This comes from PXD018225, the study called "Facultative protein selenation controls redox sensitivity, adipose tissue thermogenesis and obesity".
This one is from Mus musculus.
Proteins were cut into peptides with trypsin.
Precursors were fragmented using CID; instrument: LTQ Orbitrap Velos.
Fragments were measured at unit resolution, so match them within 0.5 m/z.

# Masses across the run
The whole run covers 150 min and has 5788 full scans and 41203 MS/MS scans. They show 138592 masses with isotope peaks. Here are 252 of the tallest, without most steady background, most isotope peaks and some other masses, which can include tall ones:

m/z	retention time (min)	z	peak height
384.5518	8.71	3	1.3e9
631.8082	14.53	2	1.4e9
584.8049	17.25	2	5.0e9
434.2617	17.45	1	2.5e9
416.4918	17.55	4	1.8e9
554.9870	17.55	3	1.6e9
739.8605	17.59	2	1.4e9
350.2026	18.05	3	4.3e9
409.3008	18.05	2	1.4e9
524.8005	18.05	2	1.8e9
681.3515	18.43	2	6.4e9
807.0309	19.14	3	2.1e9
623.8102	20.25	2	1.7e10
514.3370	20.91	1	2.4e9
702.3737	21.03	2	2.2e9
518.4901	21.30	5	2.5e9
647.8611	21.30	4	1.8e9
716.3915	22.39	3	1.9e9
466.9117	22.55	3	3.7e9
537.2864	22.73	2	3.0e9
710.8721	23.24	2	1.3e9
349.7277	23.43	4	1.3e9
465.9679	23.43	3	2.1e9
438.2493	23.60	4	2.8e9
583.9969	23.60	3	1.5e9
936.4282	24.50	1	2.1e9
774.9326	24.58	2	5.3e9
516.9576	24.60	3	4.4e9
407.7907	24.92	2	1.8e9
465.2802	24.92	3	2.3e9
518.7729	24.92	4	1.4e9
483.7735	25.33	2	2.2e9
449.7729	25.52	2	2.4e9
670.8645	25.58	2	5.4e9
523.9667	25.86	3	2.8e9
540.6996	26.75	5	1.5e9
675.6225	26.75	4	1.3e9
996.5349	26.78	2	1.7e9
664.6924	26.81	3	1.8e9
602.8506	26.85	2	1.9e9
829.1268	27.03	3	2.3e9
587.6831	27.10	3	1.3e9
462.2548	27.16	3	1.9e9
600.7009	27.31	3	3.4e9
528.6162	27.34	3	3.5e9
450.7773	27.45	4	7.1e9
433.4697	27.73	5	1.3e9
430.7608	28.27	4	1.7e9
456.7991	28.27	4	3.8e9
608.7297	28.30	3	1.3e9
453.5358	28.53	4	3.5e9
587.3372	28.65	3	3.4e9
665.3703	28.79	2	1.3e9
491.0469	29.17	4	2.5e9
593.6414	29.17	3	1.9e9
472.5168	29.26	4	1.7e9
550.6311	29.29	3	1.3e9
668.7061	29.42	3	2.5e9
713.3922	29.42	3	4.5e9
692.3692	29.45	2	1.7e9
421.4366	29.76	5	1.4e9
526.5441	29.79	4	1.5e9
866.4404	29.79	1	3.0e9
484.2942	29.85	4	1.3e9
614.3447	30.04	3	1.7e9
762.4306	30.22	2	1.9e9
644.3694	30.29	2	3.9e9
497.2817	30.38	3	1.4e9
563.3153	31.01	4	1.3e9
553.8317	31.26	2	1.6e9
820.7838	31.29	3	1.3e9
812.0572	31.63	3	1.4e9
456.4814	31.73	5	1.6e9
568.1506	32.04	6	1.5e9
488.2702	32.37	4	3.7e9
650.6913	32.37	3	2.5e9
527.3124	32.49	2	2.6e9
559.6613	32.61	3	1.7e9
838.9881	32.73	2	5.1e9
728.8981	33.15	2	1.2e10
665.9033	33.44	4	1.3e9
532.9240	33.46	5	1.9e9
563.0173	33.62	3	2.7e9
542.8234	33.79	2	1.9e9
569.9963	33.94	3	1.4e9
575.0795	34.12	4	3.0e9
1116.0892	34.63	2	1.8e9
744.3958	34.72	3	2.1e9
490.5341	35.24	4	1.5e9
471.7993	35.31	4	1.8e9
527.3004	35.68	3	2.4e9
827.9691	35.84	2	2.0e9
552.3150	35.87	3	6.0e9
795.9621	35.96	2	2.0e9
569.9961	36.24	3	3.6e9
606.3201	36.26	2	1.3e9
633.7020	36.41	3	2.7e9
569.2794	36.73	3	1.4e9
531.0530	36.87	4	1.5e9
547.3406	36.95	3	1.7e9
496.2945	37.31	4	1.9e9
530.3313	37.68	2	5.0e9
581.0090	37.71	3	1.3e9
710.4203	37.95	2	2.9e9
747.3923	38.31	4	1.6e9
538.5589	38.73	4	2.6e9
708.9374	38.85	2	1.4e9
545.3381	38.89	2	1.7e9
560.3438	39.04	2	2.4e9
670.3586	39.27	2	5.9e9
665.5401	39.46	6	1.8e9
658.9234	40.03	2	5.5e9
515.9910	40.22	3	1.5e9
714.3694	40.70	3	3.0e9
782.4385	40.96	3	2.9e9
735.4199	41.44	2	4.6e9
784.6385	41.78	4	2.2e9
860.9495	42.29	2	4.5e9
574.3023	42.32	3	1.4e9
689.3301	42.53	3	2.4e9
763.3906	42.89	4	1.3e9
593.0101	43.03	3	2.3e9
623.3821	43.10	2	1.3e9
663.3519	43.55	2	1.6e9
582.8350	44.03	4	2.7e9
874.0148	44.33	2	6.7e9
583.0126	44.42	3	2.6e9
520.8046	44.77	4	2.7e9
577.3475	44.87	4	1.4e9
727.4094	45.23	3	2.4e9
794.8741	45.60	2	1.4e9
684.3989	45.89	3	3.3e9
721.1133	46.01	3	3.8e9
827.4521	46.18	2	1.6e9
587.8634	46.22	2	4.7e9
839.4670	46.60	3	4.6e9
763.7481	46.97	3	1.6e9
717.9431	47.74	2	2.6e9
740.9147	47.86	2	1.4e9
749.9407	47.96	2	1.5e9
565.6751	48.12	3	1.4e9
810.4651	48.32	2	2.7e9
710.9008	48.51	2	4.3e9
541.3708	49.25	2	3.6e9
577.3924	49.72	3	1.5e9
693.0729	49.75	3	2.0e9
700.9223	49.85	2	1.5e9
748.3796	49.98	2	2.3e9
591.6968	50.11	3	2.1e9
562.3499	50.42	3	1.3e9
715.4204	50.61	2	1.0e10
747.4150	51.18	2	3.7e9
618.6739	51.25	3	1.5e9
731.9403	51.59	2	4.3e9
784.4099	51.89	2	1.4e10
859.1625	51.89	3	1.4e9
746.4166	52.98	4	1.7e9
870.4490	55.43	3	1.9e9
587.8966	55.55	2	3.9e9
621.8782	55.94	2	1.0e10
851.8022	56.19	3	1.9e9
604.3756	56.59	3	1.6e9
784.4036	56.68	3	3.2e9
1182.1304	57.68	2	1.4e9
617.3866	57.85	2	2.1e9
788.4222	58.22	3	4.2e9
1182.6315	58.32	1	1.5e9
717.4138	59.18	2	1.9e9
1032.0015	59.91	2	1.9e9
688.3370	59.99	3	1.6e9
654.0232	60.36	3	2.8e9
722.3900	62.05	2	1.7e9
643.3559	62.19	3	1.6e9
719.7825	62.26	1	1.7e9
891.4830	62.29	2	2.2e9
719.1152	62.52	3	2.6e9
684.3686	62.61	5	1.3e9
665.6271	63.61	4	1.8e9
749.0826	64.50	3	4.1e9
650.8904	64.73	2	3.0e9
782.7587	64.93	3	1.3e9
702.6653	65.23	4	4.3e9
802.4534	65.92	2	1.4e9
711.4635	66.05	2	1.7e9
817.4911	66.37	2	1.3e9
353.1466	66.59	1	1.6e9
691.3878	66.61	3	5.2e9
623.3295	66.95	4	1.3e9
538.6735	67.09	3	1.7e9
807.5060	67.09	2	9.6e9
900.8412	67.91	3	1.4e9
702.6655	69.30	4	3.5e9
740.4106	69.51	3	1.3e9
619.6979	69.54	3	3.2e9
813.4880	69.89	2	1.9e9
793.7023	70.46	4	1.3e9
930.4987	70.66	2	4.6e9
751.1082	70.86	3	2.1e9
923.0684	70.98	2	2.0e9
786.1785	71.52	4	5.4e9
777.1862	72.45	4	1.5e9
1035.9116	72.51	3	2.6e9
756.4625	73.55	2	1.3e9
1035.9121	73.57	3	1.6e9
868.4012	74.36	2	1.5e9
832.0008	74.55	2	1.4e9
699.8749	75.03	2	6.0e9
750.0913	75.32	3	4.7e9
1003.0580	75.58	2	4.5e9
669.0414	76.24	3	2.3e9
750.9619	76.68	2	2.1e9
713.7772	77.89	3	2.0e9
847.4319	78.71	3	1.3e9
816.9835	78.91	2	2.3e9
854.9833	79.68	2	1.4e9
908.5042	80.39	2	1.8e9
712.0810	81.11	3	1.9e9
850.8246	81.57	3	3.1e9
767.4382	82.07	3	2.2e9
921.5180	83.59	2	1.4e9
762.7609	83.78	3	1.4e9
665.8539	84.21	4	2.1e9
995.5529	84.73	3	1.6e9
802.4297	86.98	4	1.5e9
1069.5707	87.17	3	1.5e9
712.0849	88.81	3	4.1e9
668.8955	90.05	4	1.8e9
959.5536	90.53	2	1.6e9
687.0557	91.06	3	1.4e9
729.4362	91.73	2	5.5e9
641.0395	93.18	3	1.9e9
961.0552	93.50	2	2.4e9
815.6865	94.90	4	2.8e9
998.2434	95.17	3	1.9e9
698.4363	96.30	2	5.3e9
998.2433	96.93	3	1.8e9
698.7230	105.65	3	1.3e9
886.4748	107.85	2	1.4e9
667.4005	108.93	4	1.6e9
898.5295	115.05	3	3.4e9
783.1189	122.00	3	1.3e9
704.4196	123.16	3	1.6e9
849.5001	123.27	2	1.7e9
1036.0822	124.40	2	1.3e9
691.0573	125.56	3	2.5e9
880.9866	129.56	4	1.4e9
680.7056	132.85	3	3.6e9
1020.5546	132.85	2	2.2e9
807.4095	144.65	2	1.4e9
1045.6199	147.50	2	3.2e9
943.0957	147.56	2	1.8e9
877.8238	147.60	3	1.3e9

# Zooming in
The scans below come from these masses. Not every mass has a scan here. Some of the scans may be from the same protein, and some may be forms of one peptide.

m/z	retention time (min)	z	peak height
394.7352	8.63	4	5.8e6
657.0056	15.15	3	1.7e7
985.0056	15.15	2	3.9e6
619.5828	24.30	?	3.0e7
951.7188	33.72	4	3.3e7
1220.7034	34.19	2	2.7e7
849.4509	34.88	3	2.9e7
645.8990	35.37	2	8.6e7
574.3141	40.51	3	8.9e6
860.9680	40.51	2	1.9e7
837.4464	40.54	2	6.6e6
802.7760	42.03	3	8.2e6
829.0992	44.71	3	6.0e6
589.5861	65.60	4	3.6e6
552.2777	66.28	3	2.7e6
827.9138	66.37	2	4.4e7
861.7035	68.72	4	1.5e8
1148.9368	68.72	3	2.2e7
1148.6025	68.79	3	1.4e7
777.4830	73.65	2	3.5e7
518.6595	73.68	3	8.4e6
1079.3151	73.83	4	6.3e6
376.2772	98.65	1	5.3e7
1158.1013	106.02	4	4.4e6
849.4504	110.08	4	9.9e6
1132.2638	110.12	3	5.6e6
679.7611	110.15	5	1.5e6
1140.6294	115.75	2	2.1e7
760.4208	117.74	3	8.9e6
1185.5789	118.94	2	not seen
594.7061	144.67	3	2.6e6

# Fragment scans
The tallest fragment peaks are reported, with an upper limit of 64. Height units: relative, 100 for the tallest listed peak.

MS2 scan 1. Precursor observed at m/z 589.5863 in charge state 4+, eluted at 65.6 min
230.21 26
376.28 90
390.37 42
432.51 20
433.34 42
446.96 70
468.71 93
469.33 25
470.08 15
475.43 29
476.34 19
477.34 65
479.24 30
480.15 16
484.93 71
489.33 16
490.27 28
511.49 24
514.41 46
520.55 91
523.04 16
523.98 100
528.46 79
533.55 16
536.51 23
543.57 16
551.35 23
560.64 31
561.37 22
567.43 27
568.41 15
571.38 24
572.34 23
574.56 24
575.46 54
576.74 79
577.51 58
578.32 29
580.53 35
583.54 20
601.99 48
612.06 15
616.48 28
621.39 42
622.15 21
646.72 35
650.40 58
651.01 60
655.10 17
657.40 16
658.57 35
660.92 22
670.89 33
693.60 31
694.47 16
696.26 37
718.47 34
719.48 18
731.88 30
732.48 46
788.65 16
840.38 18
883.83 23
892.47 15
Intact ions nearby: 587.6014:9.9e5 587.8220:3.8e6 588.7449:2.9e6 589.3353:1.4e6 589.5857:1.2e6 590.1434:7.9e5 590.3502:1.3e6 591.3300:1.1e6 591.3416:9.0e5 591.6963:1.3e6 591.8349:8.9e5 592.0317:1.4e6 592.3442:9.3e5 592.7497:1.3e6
Fragment ions: 376.28 (y1+ +K[TMT6plex]) | 489.33 (y2+ +L) | 520.55 (y8++) | 650.40 (y10++ +FI) | 731.88 (y11++ +Y) | 788.65 (y12++ +L) | 551.35 (b3+ +[TMT6plex]-IHA) | 390.37 (b4++ +C[Nethylmaleimide]) | 892.47 (b5+ +L) | 446.96 (b5++) | 528.46 (b6++ +Y) | 658.57 (b8++ +FI) | 601.99 (b7++ or y13+++)
Proposed peptide: [TMT6plex]-IHAC[Nethylmaleimide]LYFIAPTGHSLK[TMT6plex] isolated at M+1 - 99%
Source protein: Septin-11 (Septin11, Q8C1B7)

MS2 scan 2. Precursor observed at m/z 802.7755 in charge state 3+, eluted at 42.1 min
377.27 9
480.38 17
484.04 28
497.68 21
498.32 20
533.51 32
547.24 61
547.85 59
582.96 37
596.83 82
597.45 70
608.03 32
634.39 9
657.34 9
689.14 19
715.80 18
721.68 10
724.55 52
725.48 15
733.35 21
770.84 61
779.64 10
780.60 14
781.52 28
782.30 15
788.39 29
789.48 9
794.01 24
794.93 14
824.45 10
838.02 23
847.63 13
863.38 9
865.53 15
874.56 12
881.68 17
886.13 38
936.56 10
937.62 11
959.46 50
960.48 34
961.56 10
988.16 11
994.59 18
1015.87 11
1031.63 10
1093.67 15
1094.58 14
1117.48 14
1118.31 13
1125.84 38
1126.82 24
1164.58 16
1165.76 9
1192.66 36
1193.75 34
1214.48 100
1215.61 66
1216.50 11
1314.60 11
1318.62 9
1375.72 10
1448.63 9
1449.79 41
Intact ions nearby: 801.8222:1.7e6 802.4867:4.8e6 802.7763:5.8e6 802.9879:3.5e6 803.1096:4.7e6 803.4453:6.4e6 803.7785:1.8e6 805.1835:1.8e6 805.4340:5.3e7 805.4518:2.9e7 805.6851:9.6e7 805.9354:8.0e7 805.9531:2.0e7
Fragment ions: 377.27 (y3+ +TTR) | 634.39 (y5+ +QE) | 733.35 (y6+ +V) | 959.46 (y8+ +PE) | 480.38 (y8++) | 1117.48 (y10+ +SA) | 1214.48 (y11+ +P) | 608.03 (y11++) | 657.34 (y12++ +V) | 994.59 (b7+) | 497.68 (b7++) | 1093.67 (b8+ +V) | 547.24 (b8++) | 1192.66 (b9+ +V) | 596.83 (b9++) | 689.14 (b11++ +PS) | 724.55 (b12++ +A) | 1015.87 (b17++) | 960.48 (y8+ isotope) | 1193.75 (b9+ isotope) | 1215.61 (y11+ isotope)
Proposed peptide: [TMT6plex]-SRPPMPVVVPSAPEVQETTR - 90%
Source protein: Neogenin (Neo1, P97798)

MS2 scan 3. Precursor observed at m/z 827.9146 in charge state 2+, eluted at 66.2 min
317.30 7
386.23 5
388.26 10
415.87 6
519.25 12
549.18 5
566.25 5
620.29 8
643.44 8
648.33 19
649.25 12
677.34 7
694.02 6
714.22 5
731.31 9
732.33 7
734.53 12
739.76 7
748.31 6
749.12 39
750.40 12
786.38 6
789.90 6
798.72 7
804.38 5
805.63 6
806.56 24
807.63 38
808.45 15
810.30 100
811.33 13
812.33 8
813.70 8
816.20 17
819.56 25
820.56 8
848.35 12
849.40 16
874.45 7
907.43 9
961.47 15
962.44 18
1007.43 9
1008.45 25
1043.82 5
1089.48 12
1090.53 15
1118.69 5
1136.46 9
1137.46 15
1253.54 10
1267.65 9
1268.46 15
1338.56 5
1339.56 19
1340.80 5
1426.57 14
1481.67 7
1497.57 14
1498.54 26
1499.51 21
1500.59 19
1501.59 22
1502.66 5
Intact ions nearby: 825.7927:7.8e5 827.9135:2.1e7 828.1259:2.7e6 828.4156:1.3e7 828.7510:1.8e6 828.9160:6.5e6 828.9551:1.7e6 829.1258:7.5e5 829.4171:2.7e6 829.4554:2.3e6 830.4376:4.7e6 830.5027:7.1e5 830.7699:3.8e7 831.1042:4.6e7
Fragment ions: 566.25 (y3+ +YC[Nethylmaleimide]R) | 807.63 (y5+ +LQ) | 1007.43 (y7+ +TV) | 1136.46 (y8+ +E) | 1267.65 (y9+ +M) | 1338.56 (y10+ +A) | 317.30 (b1+ +[TMT6plex]-S) | 388.26 (b2+ +A) | 519.25 (b3+ +M) | 648.33 (b4+ +E) | 749.12 (b5+ +T) | 848.35 (b6+ +V) | 961.47 (b7+ +L) | 1089.48 (b8+ +Q) | 386.23 (y2-NH3+) | 549.18 (y3-NH3+) | 677.34 (y4-NH3+) | 1118.69 (y8-H2O+) | 731.31 (b5-H2O+) | 620.29 (a4+) | 808.45 (y5+ isotope)
Proposed peptide: [TMT6plex]-SAMETVLQYC[Nethylmaleimide]R - 99%
Source protein: Supervillin (Svil, Q8K4L3)

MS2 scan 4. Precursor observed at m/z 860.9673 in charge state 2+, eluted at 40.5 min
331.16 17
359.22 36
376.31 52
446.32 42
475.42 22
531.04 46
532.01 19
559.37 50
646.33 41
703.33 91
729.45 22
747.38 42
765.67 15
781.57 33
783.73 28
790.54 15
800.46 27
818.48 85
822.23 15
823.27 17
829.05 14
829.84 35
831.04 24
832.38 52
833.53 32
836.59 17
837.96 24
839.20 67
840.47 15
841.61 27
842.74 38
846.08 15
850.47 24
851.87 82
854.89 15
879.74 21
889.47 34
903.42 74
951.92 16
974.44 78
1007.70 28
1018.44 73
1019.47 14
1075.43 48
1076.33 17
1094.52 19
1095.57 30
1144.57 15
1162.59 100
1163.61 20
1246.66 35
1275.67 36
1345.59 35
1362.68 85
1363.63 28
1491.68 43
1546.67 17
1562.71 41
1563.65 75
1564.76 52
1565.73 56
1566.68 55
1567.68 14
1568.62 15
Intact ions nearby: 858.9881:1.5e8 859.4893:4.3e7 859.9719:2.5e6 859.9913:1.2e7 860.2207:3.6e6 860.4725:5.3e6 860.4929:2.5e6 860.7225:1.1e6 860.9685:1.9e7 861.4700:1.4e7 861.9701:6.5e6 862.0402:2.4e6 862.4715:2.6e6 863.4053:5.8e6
Fragment ions: 376.31 (y1+ +K[TMT6plex]) | 475.42 (y2+ +V) | 703.33 (y3+ +C[Nethylmaleimide]) | 832.38 (y4+ +E) | 903.42 (y5+ +A) | 974.44 (y6+ +A) | 1075.43 (y7+ +T) | 1162.59 (y8+ +S) | 1275.67 (y9+ +L) | 1362.68 (y10+ +S) | 359.22 (b1+ +[TMT6plex]-E) | 446.32 (b2+ +S) | 559.37 (b3+ +L) | 646.33 (b4+ +S) | 747.38 (b5+ +T) | 818.48 (b6+ +A) | 889.47 (b7+ +A) | 1018.44 (b8+ +E) | 1246.66 (b9+ +C[Nethylmaleimide]) | 1345.59 (b10+ +V) | 1144.57 (y8-H2O+) | 729.45 (b5-H2O+) | 800.46 (b6-H2O+) | 331.16 (a1+) | 851.87 (prec-H2O++) | 833.53 (y4+ isotope) | 1019.47 (b8+ isotope) | 1076.33 (y7+ isotope) | 1163.61 (y8+ isotope) | 1363.63 (y10+ isotope)
Proposed peptide: [TMT6plex]-ESLSTAAEC[Nethylmaleimide]VK[TMT6plex] - 99%
Source protein: Exocyst complex component 8 (Exoc8, Q6PGF7)

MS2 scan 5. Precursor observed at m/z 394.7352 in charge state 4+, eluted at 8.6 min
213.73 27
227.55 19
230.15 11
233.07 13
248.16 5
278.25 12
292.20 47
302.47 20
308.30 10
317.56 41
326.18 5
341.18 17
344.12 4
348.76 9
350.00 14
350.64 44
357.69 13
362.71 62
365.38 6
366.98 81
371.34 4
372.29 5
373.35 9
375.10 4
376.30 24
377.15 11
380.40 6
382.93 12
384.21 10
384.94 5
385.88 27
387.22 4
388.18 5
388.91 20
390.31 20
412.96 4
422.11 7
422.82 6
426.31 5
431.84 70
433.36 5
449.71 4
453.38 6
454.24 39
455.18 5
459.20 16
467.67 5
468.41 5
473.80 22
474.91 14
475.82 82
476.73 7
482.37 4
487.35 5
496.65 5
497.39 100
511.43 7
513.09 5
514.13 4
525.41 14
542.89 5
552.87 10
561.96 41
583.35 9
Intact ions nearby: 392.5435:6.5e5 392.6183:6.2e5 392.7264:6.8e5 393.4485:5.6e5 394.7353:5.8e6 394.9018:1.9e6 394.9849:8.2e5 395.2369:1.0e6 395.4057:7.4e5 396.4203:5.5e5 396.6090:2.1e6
Fragment ions: 376.30 (y1+ +K[TMT6plex]) | 431.84 (y3++ +EK[TMT6plex]) | 497.39 (y4++ +M) | 561.96 (y5++ +E) | 454.24 (b2+ +[TMT6plex]-SH) | 583.35 (b3+ +E) | 292.20 (b3++) | 357.69 (b4++ +M) | 426.31 (a2+) | 455.18 (b2+ isotope)
Proposed peptide: [TMT6plex]-SHEMEK[TMT6plex]K[TMT6plex] - 99%
Source protein: Microtubule-associated tumor suppressor 1 homolog (Mtus1, Q5HZI1)

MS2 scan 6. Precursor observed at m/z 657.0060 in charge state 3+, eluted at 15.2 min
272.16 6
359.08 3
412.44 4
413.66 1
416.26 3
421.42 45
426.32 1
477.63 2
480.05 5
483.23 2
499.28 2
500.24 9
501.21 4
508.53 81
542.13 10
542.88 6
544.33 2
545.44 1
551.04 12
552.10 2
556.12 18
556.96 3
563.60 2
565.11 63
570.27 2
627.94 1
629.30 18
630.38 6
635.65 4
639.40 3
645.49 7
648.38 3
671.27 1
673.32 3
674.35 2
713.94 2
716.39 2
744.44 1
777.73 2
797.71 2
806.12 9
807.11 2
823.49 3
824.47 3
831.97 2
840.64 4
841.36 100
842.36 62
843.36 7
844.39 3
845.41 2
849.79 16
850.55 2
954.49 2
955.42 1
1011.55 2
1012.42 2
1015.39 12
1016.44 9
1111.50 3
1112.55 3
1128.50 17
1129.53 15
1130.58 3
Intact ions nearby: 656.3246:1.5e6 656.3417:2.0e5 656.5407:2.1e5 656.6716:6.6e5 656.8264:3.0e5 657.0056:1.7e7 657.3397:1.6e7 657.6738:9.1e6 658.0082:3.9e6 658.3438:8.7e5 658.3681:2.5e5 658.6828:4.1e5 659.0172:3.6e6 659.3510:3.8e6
Fragment ions: 272.16 (y2+ +PR) | 359.08 (y3+ +S) | 416.26 (y4+ +G) | 544.33 (y5+ +Q) | 673.32 (y6+ +E) | 841.36 (y8+ +PA) | 421.42 (y8++) | 954.49 (y9+ +L) | 1011.55 (y10+ +G) | 629.30 (b4+) | 716.39 (b5+ +S) | 1015.39 (b8+ +QNG) | 508.53 (b8++) | 1128.50 (b9+ +L) | 565.11 (b9++) | 806.12 (b14++) | 849.79 (b15++ +S) | 1111.50 (b9-NH3+) | 630.38 (b4+ isotope) | 842.36 (y8+ isotope) | 1012.42 (y10+ isotope) | 1016.44 (b8+ isotope) | 1112.55 (b9-NH3+ isotope)
Proposed peptide: [TMT6plex]-GDQVSQNGLPAEQGSPR - 99%
Source protein: Spectrin beta chain, non-erythrocytic 1 (Sptbn1, Q62261)

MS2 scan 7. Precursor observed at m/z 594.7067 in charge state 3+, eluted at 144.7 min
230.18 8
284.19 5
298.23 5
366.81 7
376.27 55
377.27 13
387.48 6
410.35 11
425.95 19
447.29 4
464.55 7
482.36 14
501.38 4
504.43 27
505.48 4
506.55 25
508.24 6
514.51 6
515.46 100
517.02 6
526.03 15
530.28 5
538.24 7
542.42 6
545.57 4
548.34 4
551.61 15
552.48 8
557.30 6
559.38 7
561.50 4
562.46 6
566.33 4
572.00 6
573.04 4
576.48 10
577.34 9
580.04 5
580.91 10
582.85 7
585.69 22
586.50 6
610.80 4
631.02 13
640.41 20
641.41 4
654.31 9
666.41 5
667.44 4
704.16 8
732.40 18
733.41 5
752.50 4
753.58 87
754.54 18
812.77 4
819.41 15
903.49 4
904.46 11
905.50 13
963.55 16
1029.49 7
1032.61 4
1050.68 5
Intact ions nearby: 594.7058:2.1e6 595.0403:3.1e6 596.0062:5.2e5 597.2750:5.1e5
Fragment ions: 376.27 (y1+ +K[TMT6plex]) | 504.43 (y2+ +Q) | 732.40 (y3+ +C[Nethylmaleimide]) | 819.41 (y4+ +S) | 410.35 (y4++) | 1029.49 (y6+ +PL) | 515.46 (y6++) | 572.00 (y7++ +L) | 640.41 (b4+) | 753.58 (b5+ +L) | 425.95 (b6++ +P) | 963.55 (b7+ +L) | 482.36 (b7++) | 1050.68 (b8+ +S) | 526.03 (b8++) | 704.16 (b10++ +C[Nethylmaleimide]Q) | 631.02 (b9-H2O++) | 505.48 (y2+ isotope) | 641.41 (b4+ isotope) | 733.41 (y3+ isotope) | 754.54 (b5+ isotope)
Proposed peptide: [TMT6plex]-LLALLPLSC[Nethylmaleimide]QK[TMT6plex] - 99%
Source protein: Sodium-dependent multivitamin transporter (Slc5a6, Q5U4D8)

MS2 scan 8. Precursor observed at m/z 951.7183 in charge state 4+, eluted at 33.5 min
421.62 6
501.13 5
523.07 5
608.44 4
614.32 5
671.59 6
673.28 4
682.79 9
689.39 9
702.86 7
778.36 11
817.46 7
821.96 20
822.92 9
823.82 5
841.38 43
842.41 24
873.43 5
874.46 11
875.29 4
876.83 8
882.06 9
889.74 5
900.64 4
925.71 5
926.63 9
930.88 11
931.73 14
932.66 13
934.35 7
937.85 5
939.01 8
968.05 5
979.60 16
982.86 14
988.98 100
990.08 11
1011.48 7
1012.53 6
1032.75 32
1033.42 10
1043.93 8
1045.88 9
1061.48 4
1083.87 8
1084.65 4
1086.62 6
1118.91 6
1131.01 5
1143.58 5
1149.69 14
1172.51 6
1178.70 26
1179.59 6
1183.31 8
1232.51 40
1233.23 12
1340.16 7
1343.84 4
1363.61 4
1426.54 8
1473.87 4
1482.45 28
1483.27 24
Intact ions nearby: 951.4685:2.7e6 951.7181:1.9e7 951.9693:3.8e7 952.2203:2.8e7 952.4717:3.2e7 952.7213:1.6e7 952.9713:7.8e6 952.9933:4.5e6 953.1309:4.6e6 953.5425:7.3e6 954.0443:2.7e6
Fragment ions: 673.28 (y6+) | 841.38 (y8+ +PA) | 1011.48 (y10+ +GL) | 874.46 (b6+) | 1032.75 (b14++) | 1183.31 (b17++ +GDQ) | 1232.51 (b18++ +V) | 1340.16 (b20++ +SQ) | 1482.45 (b23++ +NGL) | 842.41 (y8+ isotope) | 875.29 (b6+ isotope) | 1012.53 (y10+ isotope)
Proposed peptide: [TMT6plex]-VSEEAESQQ[Deamidated]WDTSK[TMT6plex]GDQVSQNGLPAEQGSPR - 20% / [TMT6plex]-VSEEAESQQWDTSK[TMT6plex]GDQVSQN[Deamidated]GLPAEQGSPR - 20% / [TMT6plex]-VSEEAESQ[Deamidated]QWDTSK[TMT6plex]GDQVSQNGLPAEQGSPR - 20% / [TMT6plex]-VSEEAESQQWDTSK[TMT6plex]GDQ[Deamidated]VSQNGLPAEQGSPR - 10%
Source protein: Spectrin beta chain, non-erythrocytic 1 (Sptbn1, Q62261), if the peptide is right

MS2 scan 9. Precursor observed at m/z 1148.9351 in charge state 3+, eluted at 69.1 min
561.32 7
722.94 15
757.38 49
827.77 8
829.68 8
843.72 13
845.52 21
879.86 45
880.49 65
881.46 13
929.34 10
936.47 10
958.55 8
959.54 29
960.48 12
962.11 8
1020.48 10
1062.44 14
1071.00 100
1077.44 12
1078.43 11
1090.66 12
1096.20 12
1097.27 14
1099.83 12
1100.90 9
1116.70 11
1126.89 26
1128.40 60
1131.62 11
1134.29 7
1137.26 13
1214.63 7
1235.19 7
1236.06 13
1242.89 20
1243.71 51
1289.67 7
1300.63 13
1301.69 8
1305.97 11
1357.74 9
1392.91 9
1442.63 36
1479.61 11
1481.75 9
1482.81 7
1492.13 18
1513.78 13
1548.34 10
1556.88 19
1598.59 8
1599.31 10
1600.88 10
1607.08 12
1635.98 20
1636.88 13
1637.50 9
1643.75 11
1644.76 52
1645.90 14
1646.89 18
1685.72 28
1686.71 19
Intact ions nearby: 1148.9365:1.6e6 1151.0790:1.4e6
Fragment ions: 561.32 (y5+) | 958.55 (y9+) | 722.94 (y11++ +EK[TMT6plex]) | 936.47 (b12++) | 1357.74 (b17++) | 1442.63 (b19++ +AV) | 1635.98 (b23++) | 1090.66 (b5-NH3+) | 1235.19 (b15-H2O++) | 1598.59 (b22-H2O++) | 845.52 (y8+ or b3+) | 879.86 (y14++ or b11++) | 1300.63 (y21++ or b16++) | 1556.88 (b21++ or y12-NH3+)
Proposed peptide: [TMT6plex]-K[TMT6plex]Q[Deamidated]EDFMTTMDANEEK[TMT6plex]INAVVETGR - 45% / [TMT6plex]-K[TMT6plex]QEDFMTTMDANEEK[TMT6plex]INAVVETGR isolated at M+1 - 30% / [TMT6plex]-K[TMT6plex]QEDFMTTMDAN[Deamidated]EEK[TMT6plex]INAVVETGR - 20%
Source protein: Spectrin beta chain, non-erythrocytic 1 (Sptbn1, Q62261)

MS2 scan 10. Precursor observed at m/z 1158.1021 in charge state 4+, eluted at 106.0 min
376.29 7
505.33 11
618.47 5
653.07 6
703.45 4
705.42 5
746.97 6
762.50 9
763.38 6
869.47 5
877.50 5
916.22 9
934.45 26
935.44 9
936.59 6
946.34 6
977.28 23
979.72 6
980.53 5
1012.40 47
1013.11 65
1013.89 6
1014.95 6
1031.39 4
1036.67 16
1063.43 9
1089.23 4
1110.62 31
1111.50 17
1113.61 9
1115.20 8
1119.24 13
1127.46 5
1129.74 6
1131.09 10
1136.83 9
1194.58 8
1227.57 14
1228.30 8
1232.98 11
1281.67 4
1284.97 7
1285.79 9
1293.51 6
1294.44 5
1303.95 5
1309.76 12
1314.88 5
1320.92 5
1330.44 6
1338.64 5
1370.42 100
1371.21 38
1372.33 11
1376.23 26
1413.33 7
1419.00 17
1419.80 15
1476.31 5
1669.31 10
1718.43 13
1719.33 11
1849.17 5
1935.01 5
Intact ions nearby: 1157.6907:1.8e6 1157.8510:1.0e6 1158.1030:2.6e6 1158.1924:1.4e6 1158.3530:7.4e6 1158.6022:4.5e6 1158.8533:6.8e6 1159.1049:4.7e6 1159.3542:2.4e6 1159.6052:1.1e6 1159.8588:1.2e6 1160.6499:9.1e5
Fragment ions: 376.29 (y1+ +K[TMT6plex]) | 505.33 (y2+ +E) | 618.47 (y3+ +L) | 705.42 (y4+ +S) | 762.50 (y5+ +G) | 877.50 (y6+ +D) | 934.45 (y7+ +G) | 1063.43 (y8+ +E) | 1194.58 (y9+ +M) | 1293.51 (y10+ +V) | 977.28 (b15++) | 1012.40 (b16++ +A) | 1110.62 (b18++ +PV) | 1227.57 (b20++ +SF) | 1370.42 (b23++ +DGL) | 1419.00 (b24++ +P) | 1669.31 (b28++) | 1718.43 (b29++ +V) | 935.44 (y7+ isotope) | 1294.44 (y10+ isotope)
Proposed peptide: [TMT6plex]-K[TMT6plex]SITNSTLTSTGSSEAPVSFDGLPLEEEVMEGDGSLEK[TMT6plex] - 99%
Source protein: Protein Aster-B (Gramd1b, Q80TI0)

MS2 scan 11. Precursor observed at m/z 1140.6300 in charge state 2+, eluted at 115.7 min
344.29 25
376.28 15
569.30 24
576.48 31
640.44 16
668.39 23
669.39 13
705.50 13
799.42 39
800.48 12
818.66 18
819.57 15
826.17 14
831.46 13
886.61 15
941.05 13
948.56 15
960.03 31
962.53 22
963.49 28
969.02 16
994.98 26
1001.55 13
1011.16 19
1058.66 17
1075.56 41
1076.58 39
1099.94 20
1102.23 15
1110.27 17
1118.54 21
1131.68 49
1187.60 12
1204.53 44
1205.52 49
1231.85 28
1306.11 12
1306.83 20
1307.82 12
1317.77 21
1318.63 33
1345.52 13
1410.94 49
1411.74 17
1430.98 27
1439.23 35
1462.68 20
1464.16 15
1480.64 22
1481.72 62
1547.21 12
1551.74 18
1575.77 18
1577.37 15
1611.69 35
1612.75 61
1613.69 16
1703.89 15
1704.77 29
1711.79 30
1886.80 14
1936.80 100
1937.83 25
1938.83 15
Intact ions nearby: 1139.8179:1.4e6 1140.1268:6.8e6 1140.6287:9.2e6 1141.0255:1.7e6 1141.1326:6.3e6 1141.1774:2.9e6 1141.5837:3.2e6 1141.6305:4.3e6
Fragment ions: 376.28 (y1+ +K[TMT6plex]) | 576.48 (y3+ +SL) | 705.50 (y4+ +E) | 1076.58 (y7+ +Q[Deamidated]EL) | 1205.52 (y8+ +E) | 1318.63 (y9+ +L) | 1481.72 (y10+ +Y) | 1612.75 (y11+ +M) | 1711.79 (y12+ +V) | 1936.80 (y14+ +PQ) | 969.02 (y14++) | 344.29 (b1+ +[TMT6plex]-N) | 569.30 (b3+ +PQ) | 668.39 (b4+ +V) | 799.42 (b5+ +M) | 962.53 (b6+ +Y) | 1075.56 (b7+ +L) | 1204.53 (b8+ +E) | 1462.68 (b10+ +Q[Deamidated]E) | 1575.77 (b11+ +L) | 1704.77 (b12+ +E) | 960.03 (y14-H2O++) | 1886.80 (b14-H2O+) | 1187.60 (y8-H2O+ or b8-NH3+) | 1131.68 (prec-H2O++) | 669.39 (b4+ isotope) | 1613.69 (y11+ isotope) | 1937.83 (y14+ isotope)
Proposed peptide: [TMT6plex]-NPQVMYLEQ[Deamidated]ELESLK[TMT6plex] - 90%
Source protein: Microtubule-associated tumor suppressor 1 homolog (Mtus1, Q5HZI1)

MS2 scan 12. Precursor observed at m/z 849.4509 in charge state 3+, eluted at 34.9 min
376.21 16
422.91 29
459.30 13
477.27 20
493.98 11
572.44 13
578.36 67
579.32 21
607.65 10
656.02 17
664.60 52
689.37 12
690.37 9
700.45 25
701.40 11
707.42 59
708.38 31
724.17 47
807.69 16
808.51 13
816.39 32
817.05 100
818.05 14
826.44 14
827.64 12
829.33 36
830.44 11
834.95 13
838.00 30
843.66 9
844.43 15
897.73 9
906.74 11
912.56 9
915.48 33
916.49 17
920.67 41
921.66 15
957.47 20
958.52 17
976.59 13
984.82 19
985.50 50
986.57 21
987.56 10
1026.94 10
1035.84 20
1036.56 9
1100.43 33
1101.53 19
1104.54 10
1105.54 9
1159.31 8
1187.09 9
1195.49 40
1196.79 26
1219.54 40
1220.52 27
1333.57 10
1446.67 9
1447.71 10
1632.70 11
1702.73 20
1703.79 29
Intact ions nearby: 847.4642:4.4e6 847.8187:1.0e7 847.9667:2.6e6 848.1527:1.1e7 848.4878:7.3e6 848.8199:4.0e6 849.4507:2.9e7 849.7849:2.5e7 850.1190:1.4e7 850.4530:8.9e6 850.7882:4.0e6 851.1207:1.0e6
Fragment ions: 376.21 (y1+ +K[TMT6plex]) | 477.27 (y2+ +T) | 578.36 (y3+ +T) | 707.42 (y4+ +E) | 844.43 (y5+ +H) | 422.91 (y5++) | 915.48 (y6+ +A) | 493.98 (y7++ +A) | 1100.43 (y8+ +N) | 607.65 (y9++ +L) | 664.60 (y10++ +N) | 572.44 (b3+ +[TMT6plex]-TQL) | 700.45 (b4+ +Q) | 829.33 (b5+ +E) | 957.47 (b6+ +Q) | 1104.54 (b7+ +F) | 1219.54 (b8+ +D) | 1333.57 (b9+ +N) | 1446.67 (b10+ +L) | 724.17 (b10++) | 816.39 (b12++ +NA) | 1702.73 (b13+ +A) | 920.67 (b14++ +H) | 984.82 (b15++ +E) | 689.37 (y4-H2O+) | 826.44 (y5-H2O+) | 459.30 (b2+ or y2-H2O+) | 843.66 (prec-H2O+++) | 579.32 (y3+ isotope) | 701.40 (b4+ isotope) | 708.38 (y4+ isotope) | 830.44 (b5+ isotope) | 916.49 (y6+ isotope) | 1101.53 (y8+ isotope) | 1105.54 (b7+ isotope) | 1220.52 (b8+ isotope) | 1447.71 (b10+ isotope)
Proposed peptide: [TMT6plex]-TQLQEQFDNLNAAHETTK[TMT6plex] - 99%
Source protein: Microtubule-associated tumor suppressor 1 homolog (Mtus1, Q5HZI1)

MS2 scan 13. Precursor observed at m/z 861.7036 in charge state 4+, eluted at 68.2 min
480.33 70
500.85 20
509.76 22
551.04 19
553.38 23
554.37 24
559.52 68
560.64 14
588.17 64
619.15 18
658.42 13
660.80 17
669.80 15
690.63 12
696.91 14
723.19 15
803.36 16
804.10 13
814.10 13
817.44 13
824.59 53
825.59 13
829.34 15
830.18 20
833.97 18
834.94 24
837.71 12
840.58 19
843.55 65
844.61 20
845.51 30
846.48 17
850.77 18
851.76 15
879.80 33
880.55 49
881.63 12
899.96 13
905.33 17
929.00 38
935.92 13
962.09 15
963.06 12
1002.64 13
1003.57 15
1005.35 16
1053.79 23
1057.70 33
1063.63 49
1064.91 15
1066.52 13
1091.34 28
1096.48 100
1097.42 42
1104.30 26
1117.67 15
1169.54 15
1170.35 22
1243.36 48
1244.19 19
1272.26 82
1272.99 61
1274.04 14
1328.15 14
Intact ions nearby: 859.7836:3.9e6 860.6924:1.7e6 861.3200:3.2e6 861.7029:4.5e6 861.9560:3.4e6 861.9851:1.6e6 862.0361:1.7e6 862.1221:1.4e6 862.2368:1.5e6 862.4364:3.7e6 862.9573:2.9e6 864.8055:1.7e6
Fragment ions: 845.51 (y8+) | 658.42 (y10++ +K[TMT6plex]I) | 879.80 (y14++) | 1053.79 (y17++ +TMD) | 1104.30 (y18++ +T) | 1169.54 (y19++ +M) | 1243.36 (y20++ +F) | 480.33 (b4++) | 843.55 (b10++) | 935.92 (b12++ +AN) | 1064.91 (b14++ +EE) | 962.09 (b19+++) | 559.52 (a1+) | 846.48 (y8+ isotope)
Proposed peptide: [TMT6plex]-K[TMT6plex]QEDFMTTMDANEEK[TMT6plex]INAVVETGR - 99%
Source protein: Spectrin beta chain, non-erythrocytic 1 (Sptbn1, Q62261)

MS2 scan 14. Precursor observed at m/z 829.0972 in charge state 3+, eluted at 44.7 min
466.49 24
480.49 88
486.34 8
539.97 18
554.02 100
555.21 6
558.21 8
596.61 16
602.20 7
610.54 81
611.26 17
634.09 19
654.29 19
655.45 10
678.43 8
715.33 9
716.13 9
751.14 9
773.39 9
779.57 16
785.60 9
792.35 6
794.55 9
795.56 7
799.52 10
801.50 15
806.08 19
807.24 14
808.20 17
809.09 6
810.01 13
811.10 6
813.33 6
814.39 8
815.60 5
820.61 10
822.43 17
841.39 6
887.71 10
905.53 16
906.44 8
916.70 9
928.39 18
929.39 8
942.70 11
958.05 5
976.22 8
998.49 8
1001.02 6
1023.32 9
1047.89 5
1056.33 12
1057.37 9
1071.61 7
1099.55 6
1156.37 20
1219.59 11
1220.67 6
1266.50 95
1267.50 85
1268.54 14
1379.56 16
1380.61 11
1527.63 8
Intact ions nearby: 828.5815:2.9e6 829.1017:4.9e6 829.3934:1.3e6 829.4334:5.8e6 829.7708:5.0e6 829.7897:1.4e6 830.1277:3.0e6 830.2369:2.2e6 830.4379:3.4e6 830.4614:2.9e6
Fragment ions: 841.39 (y7+) | 928.39 (y8+ +S) | 1056.33 (y9+ +Q) | 1266.50 (y11+ +PI) | 634.09 (y11++) | 1379.56 (y12+ +L) | 916.70 (y16++) | 611.26 (y16+++) | 486.34 (b2+ +[TMT6plex]-QQ) | 654.29 (b4+ +PA) | 822.43 (b6+ +PA) | 480.49 (b7++ +H) | 554.02 (b8++ +F) | 1219.59 (b9+ +L) | 610.54 (b9++) | 715.33 (b11++ +PI) | 779.57 (b12++ +Q) | 887.71 (b14++ +SE) | 1156.37 (b19++) | 814.39 (b13-NH3++ or b13-H2O++) | 655.45 (b4+ isotope) | 929.39 (y8+ isotope) | 1057.37 (y9+ isotope) | 1220.67 (b9+ isotope) | 1267.50 (y11+ isotope) | 1380.61 (y12+ isotope)
Proposed peptide: [TMT6plex]-QQPAPAHFLPIQSESSTFDR - 99%
Source protein: Supervillin (Svil, Q8K4L3)

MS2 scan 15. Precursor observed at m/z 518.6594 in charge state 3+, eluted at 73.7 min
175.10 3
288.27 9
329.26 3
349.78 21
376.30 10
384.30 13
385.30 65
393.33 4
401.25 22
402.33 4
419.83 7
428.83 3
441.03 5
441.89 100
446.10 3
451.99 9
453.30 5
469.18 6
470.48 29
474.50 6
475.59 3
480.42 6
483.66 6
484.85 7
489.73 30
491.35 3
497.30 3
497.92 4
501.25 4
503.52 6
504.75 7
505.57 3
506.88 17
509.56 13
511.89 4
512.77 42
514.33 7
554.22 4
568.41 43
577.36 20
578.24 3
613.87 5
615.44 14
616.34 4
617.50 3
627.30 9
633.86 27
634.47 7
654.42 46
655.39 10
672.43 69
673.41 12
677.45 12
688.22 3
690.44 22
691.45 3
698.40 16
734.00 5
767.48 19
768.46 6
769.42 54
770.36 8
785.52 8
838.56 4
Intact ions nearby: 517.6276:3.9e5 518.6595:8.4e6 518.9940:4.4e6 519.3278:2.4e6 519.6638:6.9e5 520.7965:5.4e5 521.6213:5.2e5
Fragment ions: 175.10 (y1+ +R) | 288.27 (y2+ +L) | 401.25 (y3+ +I) | 514.33 (y4+ +L) | 615.44 (y5+ +T) | 672.43 (y6+ +G) | 785.52 (y7+ +L) | 393.33 (y7++) | 428.83 (y8++ +A) | 329.26 (b1+ +[TMT6plex]-V) | 627.30 (b5+) | 698.40 (b6+ +A) | 349.78 (b6++) | 769.42 (b7+ +A) | 385.30 (b7++) | 441.89 (b8++ +L) | 470.48 (b9++ +G) | 577.36 (b11++ +TL) | 633.86 (b12++ +I) | 690.44 (b13++ +L) | 497.30 (y4-NH3+) | 654.42 (y6-H2O+) | 767.48 (y7-H2O+) | 838.56 (y8-H2O+) | 376.30 (b7-H2O++) | 568.41 (b11-H2O++) | 384.30 (y7-H2O++ or y3-NH3+) | 512.77 (prec-H2O+++) | 402.33 (y3+ isotope) | 616.34 (y5+ isotope) | 673.41 (y6+ isotope) | 770.36 (b7+ isotope)
Proposed peptide: [TMT6plex]-VGPSGAALGTLILR - 99%
Source protein: Serine/threonine-protein kinase 11-interacting protein (Stk11ip, Q3TAA7)

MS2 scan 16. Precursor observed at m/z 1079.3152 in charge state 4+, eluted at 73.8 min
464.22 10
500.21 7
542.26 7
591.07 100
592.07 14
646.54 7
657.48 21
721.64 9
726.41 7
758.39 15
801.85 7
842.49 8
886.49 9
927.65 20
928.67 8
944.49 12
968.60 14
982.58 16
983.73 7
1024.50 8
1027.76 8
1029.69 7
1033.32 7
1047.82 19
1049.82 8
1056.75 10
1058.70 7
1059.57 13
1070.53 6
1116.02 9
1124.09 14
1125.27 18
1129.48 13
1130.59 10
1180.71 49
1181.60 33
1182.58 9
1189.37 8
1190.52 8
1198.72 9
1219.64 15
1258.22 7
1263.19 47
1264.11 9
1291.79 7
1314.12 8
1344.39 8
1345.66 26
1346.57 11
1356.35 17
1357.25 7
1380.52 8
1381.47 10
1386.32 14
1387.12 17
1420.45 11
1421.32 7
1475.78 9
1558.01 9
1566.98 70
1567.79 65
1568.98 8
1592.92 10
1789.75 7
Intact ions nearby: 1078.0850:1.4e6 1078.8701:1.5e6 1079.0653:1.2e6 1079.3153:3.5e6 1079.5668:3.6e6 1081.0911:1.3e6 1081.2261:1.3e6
Fragment ions: 500.21 (y4+) | 726.41 (y6+ +PE) | 1180.71 (y8+ +PK[TMT6plex]) | 591.07 (y8++) | 1125.27 (y15++) | 842.49 (y17+++ +FQ) | 1420.45 (y20++ +ESV) | 1219.64 (y27+++) | 657.48 (b4+) | 758.39 (b5+ +T) | 944.49 (b6+ +W) | 1058.70 (b7+ +N) | 1129.48 (b8+ +A) | 1345.66 (b10+ +SE) | 801.85 (b12++ +QE) | 1566.98 (b23++) | 968.60 (b15++ or y12++) | 1475.78 (y21-NH3++ or y21-H2O++) | 1130.59 (b8+ isotope) | 1181.60 (y8+ isotope) | 1346.57 (b10+ isotope)
Proposed peptide: [TMT6plex]-NVVDTWNASEQESVFQSPEPWK[TMT6plex]DPK[TMT6plex]PEPVER isolated at M+2 - 85% / [TMT6plex]-NVVDTWNASEQESVFQ[Deamidated]SPEPWK[TMT6plex]DPK[TMT6plex]PEPVER isolated at M+1 - 10%
Source protein: Protein prune homolog 2 (Prune2, Q52KR3)

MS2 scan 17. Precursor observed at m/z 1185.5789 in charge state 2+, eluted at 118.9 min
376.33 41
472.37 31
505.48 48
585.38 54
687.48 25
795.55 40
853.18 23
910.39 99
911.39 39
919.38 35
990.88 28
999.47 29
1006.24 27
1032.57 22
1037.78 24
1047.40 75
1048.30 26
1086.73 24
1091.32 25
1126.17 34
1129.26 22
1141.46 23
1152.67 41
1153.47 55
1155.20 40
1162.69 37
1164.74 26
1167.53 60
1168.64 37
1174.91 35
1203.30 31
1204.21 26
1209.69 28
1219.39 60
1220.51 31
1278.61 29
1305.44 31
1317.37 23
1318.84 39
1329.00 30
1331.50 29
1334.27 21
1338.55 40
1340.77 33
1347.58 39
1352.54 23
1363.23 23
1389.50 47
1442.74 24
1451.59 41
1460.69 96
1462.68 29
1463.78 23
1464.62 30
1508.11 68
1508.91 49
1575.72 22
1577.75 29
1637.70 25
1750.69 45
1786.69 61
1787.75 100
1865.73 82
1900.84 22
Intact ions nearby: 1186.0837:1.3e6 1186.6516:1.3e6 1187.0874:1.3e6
Fragment ions: 376.33 (y1+ +K[TMT6plex]) | 505.48 (y2+ +E) | 919.38 (y5+ +WID) | 1032.57 (y6+ +L) | 1389.50 (y8+ +C[Nethylmaleimide]E) | 1460.69 (y9+ +A) | 1575.72 (y10+ +D) | 795.55 (b5+) | 910.39 (b6+ +D) | 1209.69 (b8+ +AC[Nethylmaleimide]) | 1338.55 (b9+ +E) | 1451.59 (b10+ +L) | 1637.70 (b11+ +W) | 1750.69 (b12+ +I) | 1865.73 (b13+ +D) | 1442.74 (y9-H2O+) | 911.39 (b6+ isotope)
Proposed peptide: [TMT6plex]-MFSEADAC[Nethylmaleimide]ELWIDEK[TMT6plex] - 99%
Source protein: Spectrin beta chain, non-erythrocytic 1 (Sptbn1, Q62261)

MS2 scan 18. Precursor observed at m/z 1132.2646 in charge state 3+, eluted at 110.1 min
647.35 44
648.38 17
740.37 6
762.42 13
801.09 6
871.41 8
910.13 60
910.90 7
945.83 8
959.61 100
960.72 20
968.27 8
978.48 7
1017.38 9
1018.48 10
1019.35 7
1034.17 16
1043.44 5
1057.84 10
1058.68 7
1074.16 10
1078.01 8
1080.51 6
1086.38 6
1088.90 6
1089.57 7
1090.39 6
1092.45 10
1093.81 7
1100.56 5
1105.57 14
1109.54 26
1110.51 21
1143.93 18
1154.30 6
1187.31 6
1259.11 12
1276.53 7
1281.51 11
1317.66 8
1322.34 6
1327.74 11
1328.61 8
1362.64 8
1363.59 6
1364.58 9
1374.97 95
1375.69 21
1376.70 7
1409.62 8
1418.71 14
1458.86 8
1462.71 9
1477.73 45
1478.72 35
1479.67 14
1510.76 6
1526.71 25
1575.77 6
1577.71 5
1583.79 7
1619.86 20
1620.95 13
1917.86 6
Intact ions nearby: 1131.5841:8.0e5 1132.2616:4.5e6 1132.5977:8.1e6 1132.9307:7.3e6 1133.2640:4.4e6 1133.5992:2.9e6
Fragment ions: 647.35 (y4+) | 762.42 (y5+ +D) | 1109.54 (y8+ +SFL) | 1281.51 (y10+ +GD) | 1017.38 (y15++) | 1526.71 (y24++) | 740.37 (b4+) | 871.41 (b5+ +M) | 1018.48 (b6+ +F) | 1089.57 (b7+ +A) | 910.13 (b12++) | 1917.86 (b13+ +V) | 959.61 (b13++) | 1057.84 (b15++ +PV) | 1143.93 (b17++ +GD) | 1187.31 (b18++ +S) | 1317.66 (b20++ +FL) | 1374.97 (b21++ +D) | 1418.71 (b22++ +S) | 1092.45 (y8-NH3+) | 1409.62 (b22-NH3++ or b22-H2O++) | 1477.73 (y12+ or y23++) | 648.38 (y4+ isotope) | 1019.35 (b6+ isotope) | 1090.39 (b7+ isotope) | 1110.51 (y8+ isotope)
Proposed peptide: [TMT6plex]-NPC[Nethylmaleimide]AMFASGEVK[TMT6plex]VPVGDSFLDSPSK[TMT6plex] - 99%
Source protein: Supervillin (Svil, Q8K4L3)

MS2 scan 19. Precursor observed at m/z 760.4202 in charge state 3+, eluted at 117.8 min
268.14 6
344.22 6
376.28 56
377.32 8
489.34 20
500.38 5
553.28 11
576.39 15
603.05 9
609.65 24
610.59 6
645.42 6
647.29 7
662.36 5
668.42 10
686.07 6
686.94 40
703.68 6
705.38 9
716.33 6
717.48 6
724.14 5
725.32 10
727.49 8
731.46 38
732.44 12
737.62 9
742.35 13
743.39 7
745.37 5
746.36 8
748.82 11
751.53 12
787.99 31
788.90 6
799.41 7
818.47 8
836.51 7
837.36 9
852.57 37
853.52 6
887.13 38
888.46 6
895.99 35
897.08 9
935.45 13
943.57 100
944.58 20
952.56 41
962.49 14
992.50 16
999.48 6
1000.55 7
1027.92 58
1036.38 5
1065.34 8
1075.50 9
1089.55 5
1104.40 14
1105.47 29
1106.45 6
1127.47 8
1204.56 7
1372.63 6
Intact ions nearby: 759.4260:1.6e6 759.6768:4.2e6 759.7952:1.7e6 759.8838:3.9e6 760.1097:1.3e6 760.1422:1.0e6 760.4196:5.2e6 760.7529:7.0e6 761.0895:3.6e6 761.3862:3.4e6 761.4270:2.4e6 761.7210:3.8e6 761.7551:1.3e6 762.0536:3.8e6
Relative to scan 11, this peptide measures about 1.01 Da lighter. Recurring here: scan 11's b1+, b4+, b5+, b6+, y1+, y3+ and y4+.
Fragment ions: 376.28 (y1+ +K[TMT6plex]) | 489.34 (y2+ +L) | 576.39 (y3+ +S) | 705.38 (y4+ +E) | 818.47 (y5+ +L) | 344.22 (b1+ +[TMT6plex]-N) | 668.42 (b4+ +PQV) | 799.41 (b5+ +M) | 962.49 (b6+ +Y) | 731.46 (b10++) | 787.99 (b11++ +L) | 852.57 (b12++ +E) | 895.99 (b13++ +S) | 952.56 (b14++ +L) | 887.13 (b13-H2O++) | 943.57 (b14-H2O++) | 603.05 (y8++ or b8++) | 1075.50 (b7+ or y7+) | 377.32 (y1+ isotope)
Proposed peptide: [TMT6plex]-NPQVMYLEQELESLK[TMT6plex] - 99%
Source protein: Microtubule-associated tumor suppressor 1 homolog (Mtus1, Q5HZI1)

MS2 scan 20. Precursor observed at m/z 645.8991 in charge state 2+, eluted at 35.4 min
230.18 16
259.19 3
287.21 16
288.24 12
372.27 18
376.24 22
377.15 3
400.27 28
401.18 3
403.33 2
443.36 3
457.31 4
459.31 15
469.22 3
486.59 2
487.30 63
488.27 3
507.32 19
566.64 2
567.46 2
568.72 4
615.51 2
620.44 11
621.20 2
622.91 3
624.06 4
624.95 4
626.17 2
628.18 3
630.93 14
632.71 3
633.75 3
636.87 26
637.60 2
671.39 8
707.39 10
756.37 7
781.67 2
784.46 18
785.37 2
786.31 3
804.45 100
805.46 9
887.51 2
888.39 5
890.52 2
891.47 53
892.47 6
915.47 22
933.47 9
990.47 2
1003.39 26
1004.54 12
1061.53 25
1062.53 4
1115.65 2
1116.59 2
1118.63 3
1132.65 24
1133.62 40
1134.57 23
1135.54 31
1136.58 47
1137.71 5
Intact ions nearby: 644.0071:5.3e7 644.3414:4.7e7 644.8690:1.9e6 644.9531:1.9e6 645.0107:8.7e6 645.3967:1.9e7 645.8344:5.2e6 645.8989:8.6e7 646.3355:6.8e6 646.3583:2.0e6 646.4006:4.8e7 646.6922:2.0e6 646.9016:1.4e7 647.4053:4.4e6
Fragment ions: 376.24 (y1+ +K[TMT6plex]) | 507.32 (y2+ +M) | 620.44 (y3+ +L) | 707.39 (y4+ +S) | 804.45 (y5+ +P) | 891.47 (y6+ +S) | 1004.54 (y7+ +L) | 287.21 (b1+ +[TMT6plex]-G) | 400.27 (b2+ +L) | 487.30 (b3+ +S) | 671.39 (b5+ +PS) | 784.46 (b6+ +L) | 915.47 (b7+ +M) | 469.22 (b3-H2O+) | 259.19 (a1+) | 372.27 (a2+) | 459.31 (a3+) | 887.51 (a7+) | 636.87 (prec-H2O++) | 377.15 (y1+ isotope) | 401.18 (b2+ isotope) | 488.27 (b3+ isotope) | 785.37 (b6+ isotope) | 805.46 (y5+ isotope) | 892.47 (y6+ isotope)
Proposed peptide: [TMT6plex]-GLSPSLMK[TMT6plex] - 99%
Source protein: Mitochondrial thiamine pyrophosphate carrier (Slc25a19, Q9DAM5)

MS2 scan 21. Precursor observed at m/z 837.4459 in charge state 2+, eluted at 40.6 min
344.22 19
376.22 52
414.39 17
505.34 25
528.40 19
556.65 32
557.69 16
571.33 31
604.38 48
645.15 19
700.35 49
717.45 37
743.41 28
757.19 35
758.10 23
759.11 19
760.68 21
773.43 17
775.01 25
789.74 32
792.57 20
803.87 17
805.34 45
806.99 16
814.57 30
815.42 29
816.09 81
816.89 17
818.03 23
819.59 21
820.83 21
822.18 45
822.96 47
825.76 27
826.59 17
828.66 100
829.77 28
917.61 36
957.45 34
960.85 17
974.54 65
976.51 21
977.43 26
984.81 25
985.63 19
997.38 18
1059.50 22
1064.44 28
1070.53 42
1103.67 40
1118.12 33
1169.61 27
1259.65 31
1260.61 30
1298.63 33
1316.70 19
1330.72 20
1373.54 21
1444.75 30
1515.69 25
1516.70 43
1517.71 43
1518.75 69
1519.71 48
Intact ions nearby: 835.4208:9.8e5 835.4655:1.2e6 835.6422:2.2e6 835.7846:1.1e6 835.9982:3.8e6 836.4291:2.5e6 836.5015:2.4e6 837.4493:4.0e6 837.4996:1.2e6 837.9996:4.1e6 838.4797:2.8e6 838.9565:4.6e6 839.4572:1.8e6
Fragment ions: 376.22 (y1+ +K[TMT6plex]) | 604.38 (y2+ +C[Nethylmaleimide]) | 1059.50 (y5+ +QVC[Nethylmaleimide]) | 1373.54 (y8+ +LNS) | 414.39 (b2+ +[TMT6plex]-AL) | 528.40 (b3+ +N) | 743.41 (b5+ +SQ) | 1070.53 (b7+ +VC[Nethylmaleimide]) | 1298.63 (b8+ +C[Nethylmaleimide]) | 814.57 (a6+ or y3-H2O+) | 828.66 (prec-H2O++)
Proposed peptide: [TMT6plex]-ALNSQVC[Nethylmaleimide]C[Nethylmaleimide]K[TMT6plex] - 99%
Source protein: Host cell factor 2 (Hcfc2, Q9D968)

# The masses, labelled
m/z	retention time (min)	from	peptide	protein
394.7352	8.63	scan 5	[TMT6plex]-SHEMEK[TMT6plex]K[TMT6plex]	Mtus1
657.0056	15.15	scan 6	[TMT6plex]-GDQVSQNGLPAEQGSPR	Sptbn1
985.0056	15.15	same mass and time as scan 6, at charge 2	[TMT6plex]-GDQVSQNGLPAEQGSPR	Sptbn1
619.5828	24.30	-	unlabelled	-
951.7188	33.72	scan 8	[TMT6plex]-VSEEAESQQ[Deamidated]WDTSK[TMT6plex]GDQVSQNGLPAEQGSPR (only a guess)	Sptbn1, if the peptide is right
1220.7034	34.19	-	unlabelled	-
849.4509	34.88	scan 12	[TMT6plex]-TQLQEQFDNLNAAHETTK[TMT6plex]	Mtus1
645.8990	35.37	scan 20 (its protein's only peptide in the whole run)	[TMT6plex]-GLSPSLMK[TMT6plex]	Slc25a19 (rests on one peptide)
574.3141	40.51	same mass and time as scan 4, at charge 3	[TMT6plex]-ESLSTAAEC[Nethylmaleimide]VK[TMT6plex]	Exoc8
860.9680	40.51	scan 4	[TMT6plex]-ESLSTAAEC[Nethylmaleimide]VK[TMT6plex]	Exoc8
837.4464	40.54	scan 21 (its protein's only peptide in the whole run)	[TMT6plex]-ALNSQVC[Nethylmaleimide]C[Nethylmaleimide]K[TMT6plex]	Hcfc2 (rests on one peptide)
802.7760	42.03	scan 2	[TMT6plex]-SRPPMPVVVPSAPEVQETTR	Neo1
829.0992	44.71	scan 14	[TMT6plex]-QQPAPAHFLPIQSESSTFDR	Svil
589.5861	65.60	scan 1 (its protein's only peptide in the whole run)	[TMT6plex]-IHAC[Nethylmaleimide]LYFIAPTGHSLK[TMT6plex] isolated at M+1	Septin11 (rests on one peptide)
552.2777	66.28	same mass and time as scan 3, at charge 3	[TMT6plex]-SAMETVLQYC[Nethylmaleimide]R	Svil
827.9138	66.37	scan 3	[TMT6plex]-SAMETVLQYC[Nethylmaleimide]R	Svil
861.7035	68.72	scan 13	[TMT6plex]-K[TMT6plex]QEDFMTTMDANEEK[TMT6plex]INAVVETGR	Sptbn1
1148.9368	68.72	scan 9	[TMT6plex]-K[TMT6plex]Q[Deamidated]EDFMTTMDANEEK[TMT6plex]INAVVETGR (modification uncertain)	Sptbn1
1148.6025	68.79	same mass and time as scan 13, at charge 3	[TMT6plex]-K[TMT6plex]QEDFMTTMDANEEK[TMT6plex]INAVVETGR	Sptbn1
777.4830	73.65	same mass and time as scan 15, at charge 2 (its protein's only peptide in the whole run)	[TMT6plex]-VGPSGAALGTLILR	Stk11ip (rests on one peptide)
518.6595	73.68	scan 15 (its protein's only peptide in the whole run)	[TMT6plex]-VGPSGAALGTLILR	Stk11ip (rests on one peptide)
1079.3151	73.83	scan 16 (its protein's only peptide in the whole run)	[TMT6plex]-NVVDTWNASEQESVFQSPEPWK[TMT6plex]DPK[TMT6plex]PEPVER isolated at M+2	Prune2 (rests on one peptide)
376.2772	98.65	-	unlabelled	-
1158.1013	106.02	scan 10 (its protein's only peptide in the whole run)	[TMT6plex]-K[TMT6plex]SITNSTLTSTGSSEAPVSFDGLPLEEEVMEGDGSLEK[TMT6plex]	Gramd1b (rests on one peptide)
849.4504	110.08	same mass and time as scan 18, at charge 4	[TMT6plex]-NPC[Nethylmaleimide]AMFASGEVK[TMT6plex]VPVGDSFLDSPSK[TMT6plex]	Svil
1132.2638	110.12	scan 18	[TMT6plex]-NPC[Nethylmaleimide]AMFASGEVK[TMT6plex]VPVGDSFLDSPSK[TMT6plex]	Svil
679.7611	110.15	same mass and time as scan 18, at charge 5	[TMT6plex]-NPC[Nethylmaleimide]AMFASGEVK[TMT6plex]VPVGDSFLDSPSK[TMT6plex]	Svil
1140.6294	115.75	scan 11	[TMT6plex]-NPQVMYLEQ[Deamidated]ELESLK[TMT6plex]	Mtus1
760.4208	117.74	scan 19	[TMT6plex]-NPQVMYLEQELESLK[TMT6plex]	Mtus1
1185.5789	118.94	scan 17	[TMT6plex]-MFSEADAC[Nethylmaleimide]ELWIDEK[TMT6plex]	Sptbn1
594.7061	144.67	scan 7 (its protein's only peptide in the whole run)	[TMT6plex]-LLALLPLSC[Nethylmaleimide]QK[TMT6plex]	Slc5a6 (rests on one peptide)

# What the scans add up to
- Scans 3, 14 and 18: 3 peptides of Supervillin (Svil, Q8K4L3). These scans cover residues 313-332, 1056-1080 and 2038-2048 of its 2170 residues.
- Scans 5, 11, 12 and 19: 3 peptides of Microtubule-associated tumor suppressor 1 homolog (Mtus1, Q5HZI1). These scans cover residues 971-988, 1016-1022 and 1070-1084 of its 1210 residues.
- Scans 6, 9, 13 and 17: 3 peptides of Spectrin beta chain, non-erythrocytic 1 (Sptbn1, Q62261). These scans cover residues 854-868, 1210-1233 and 2123-2139 of its 2363 residues. Scan 8 may belong here too.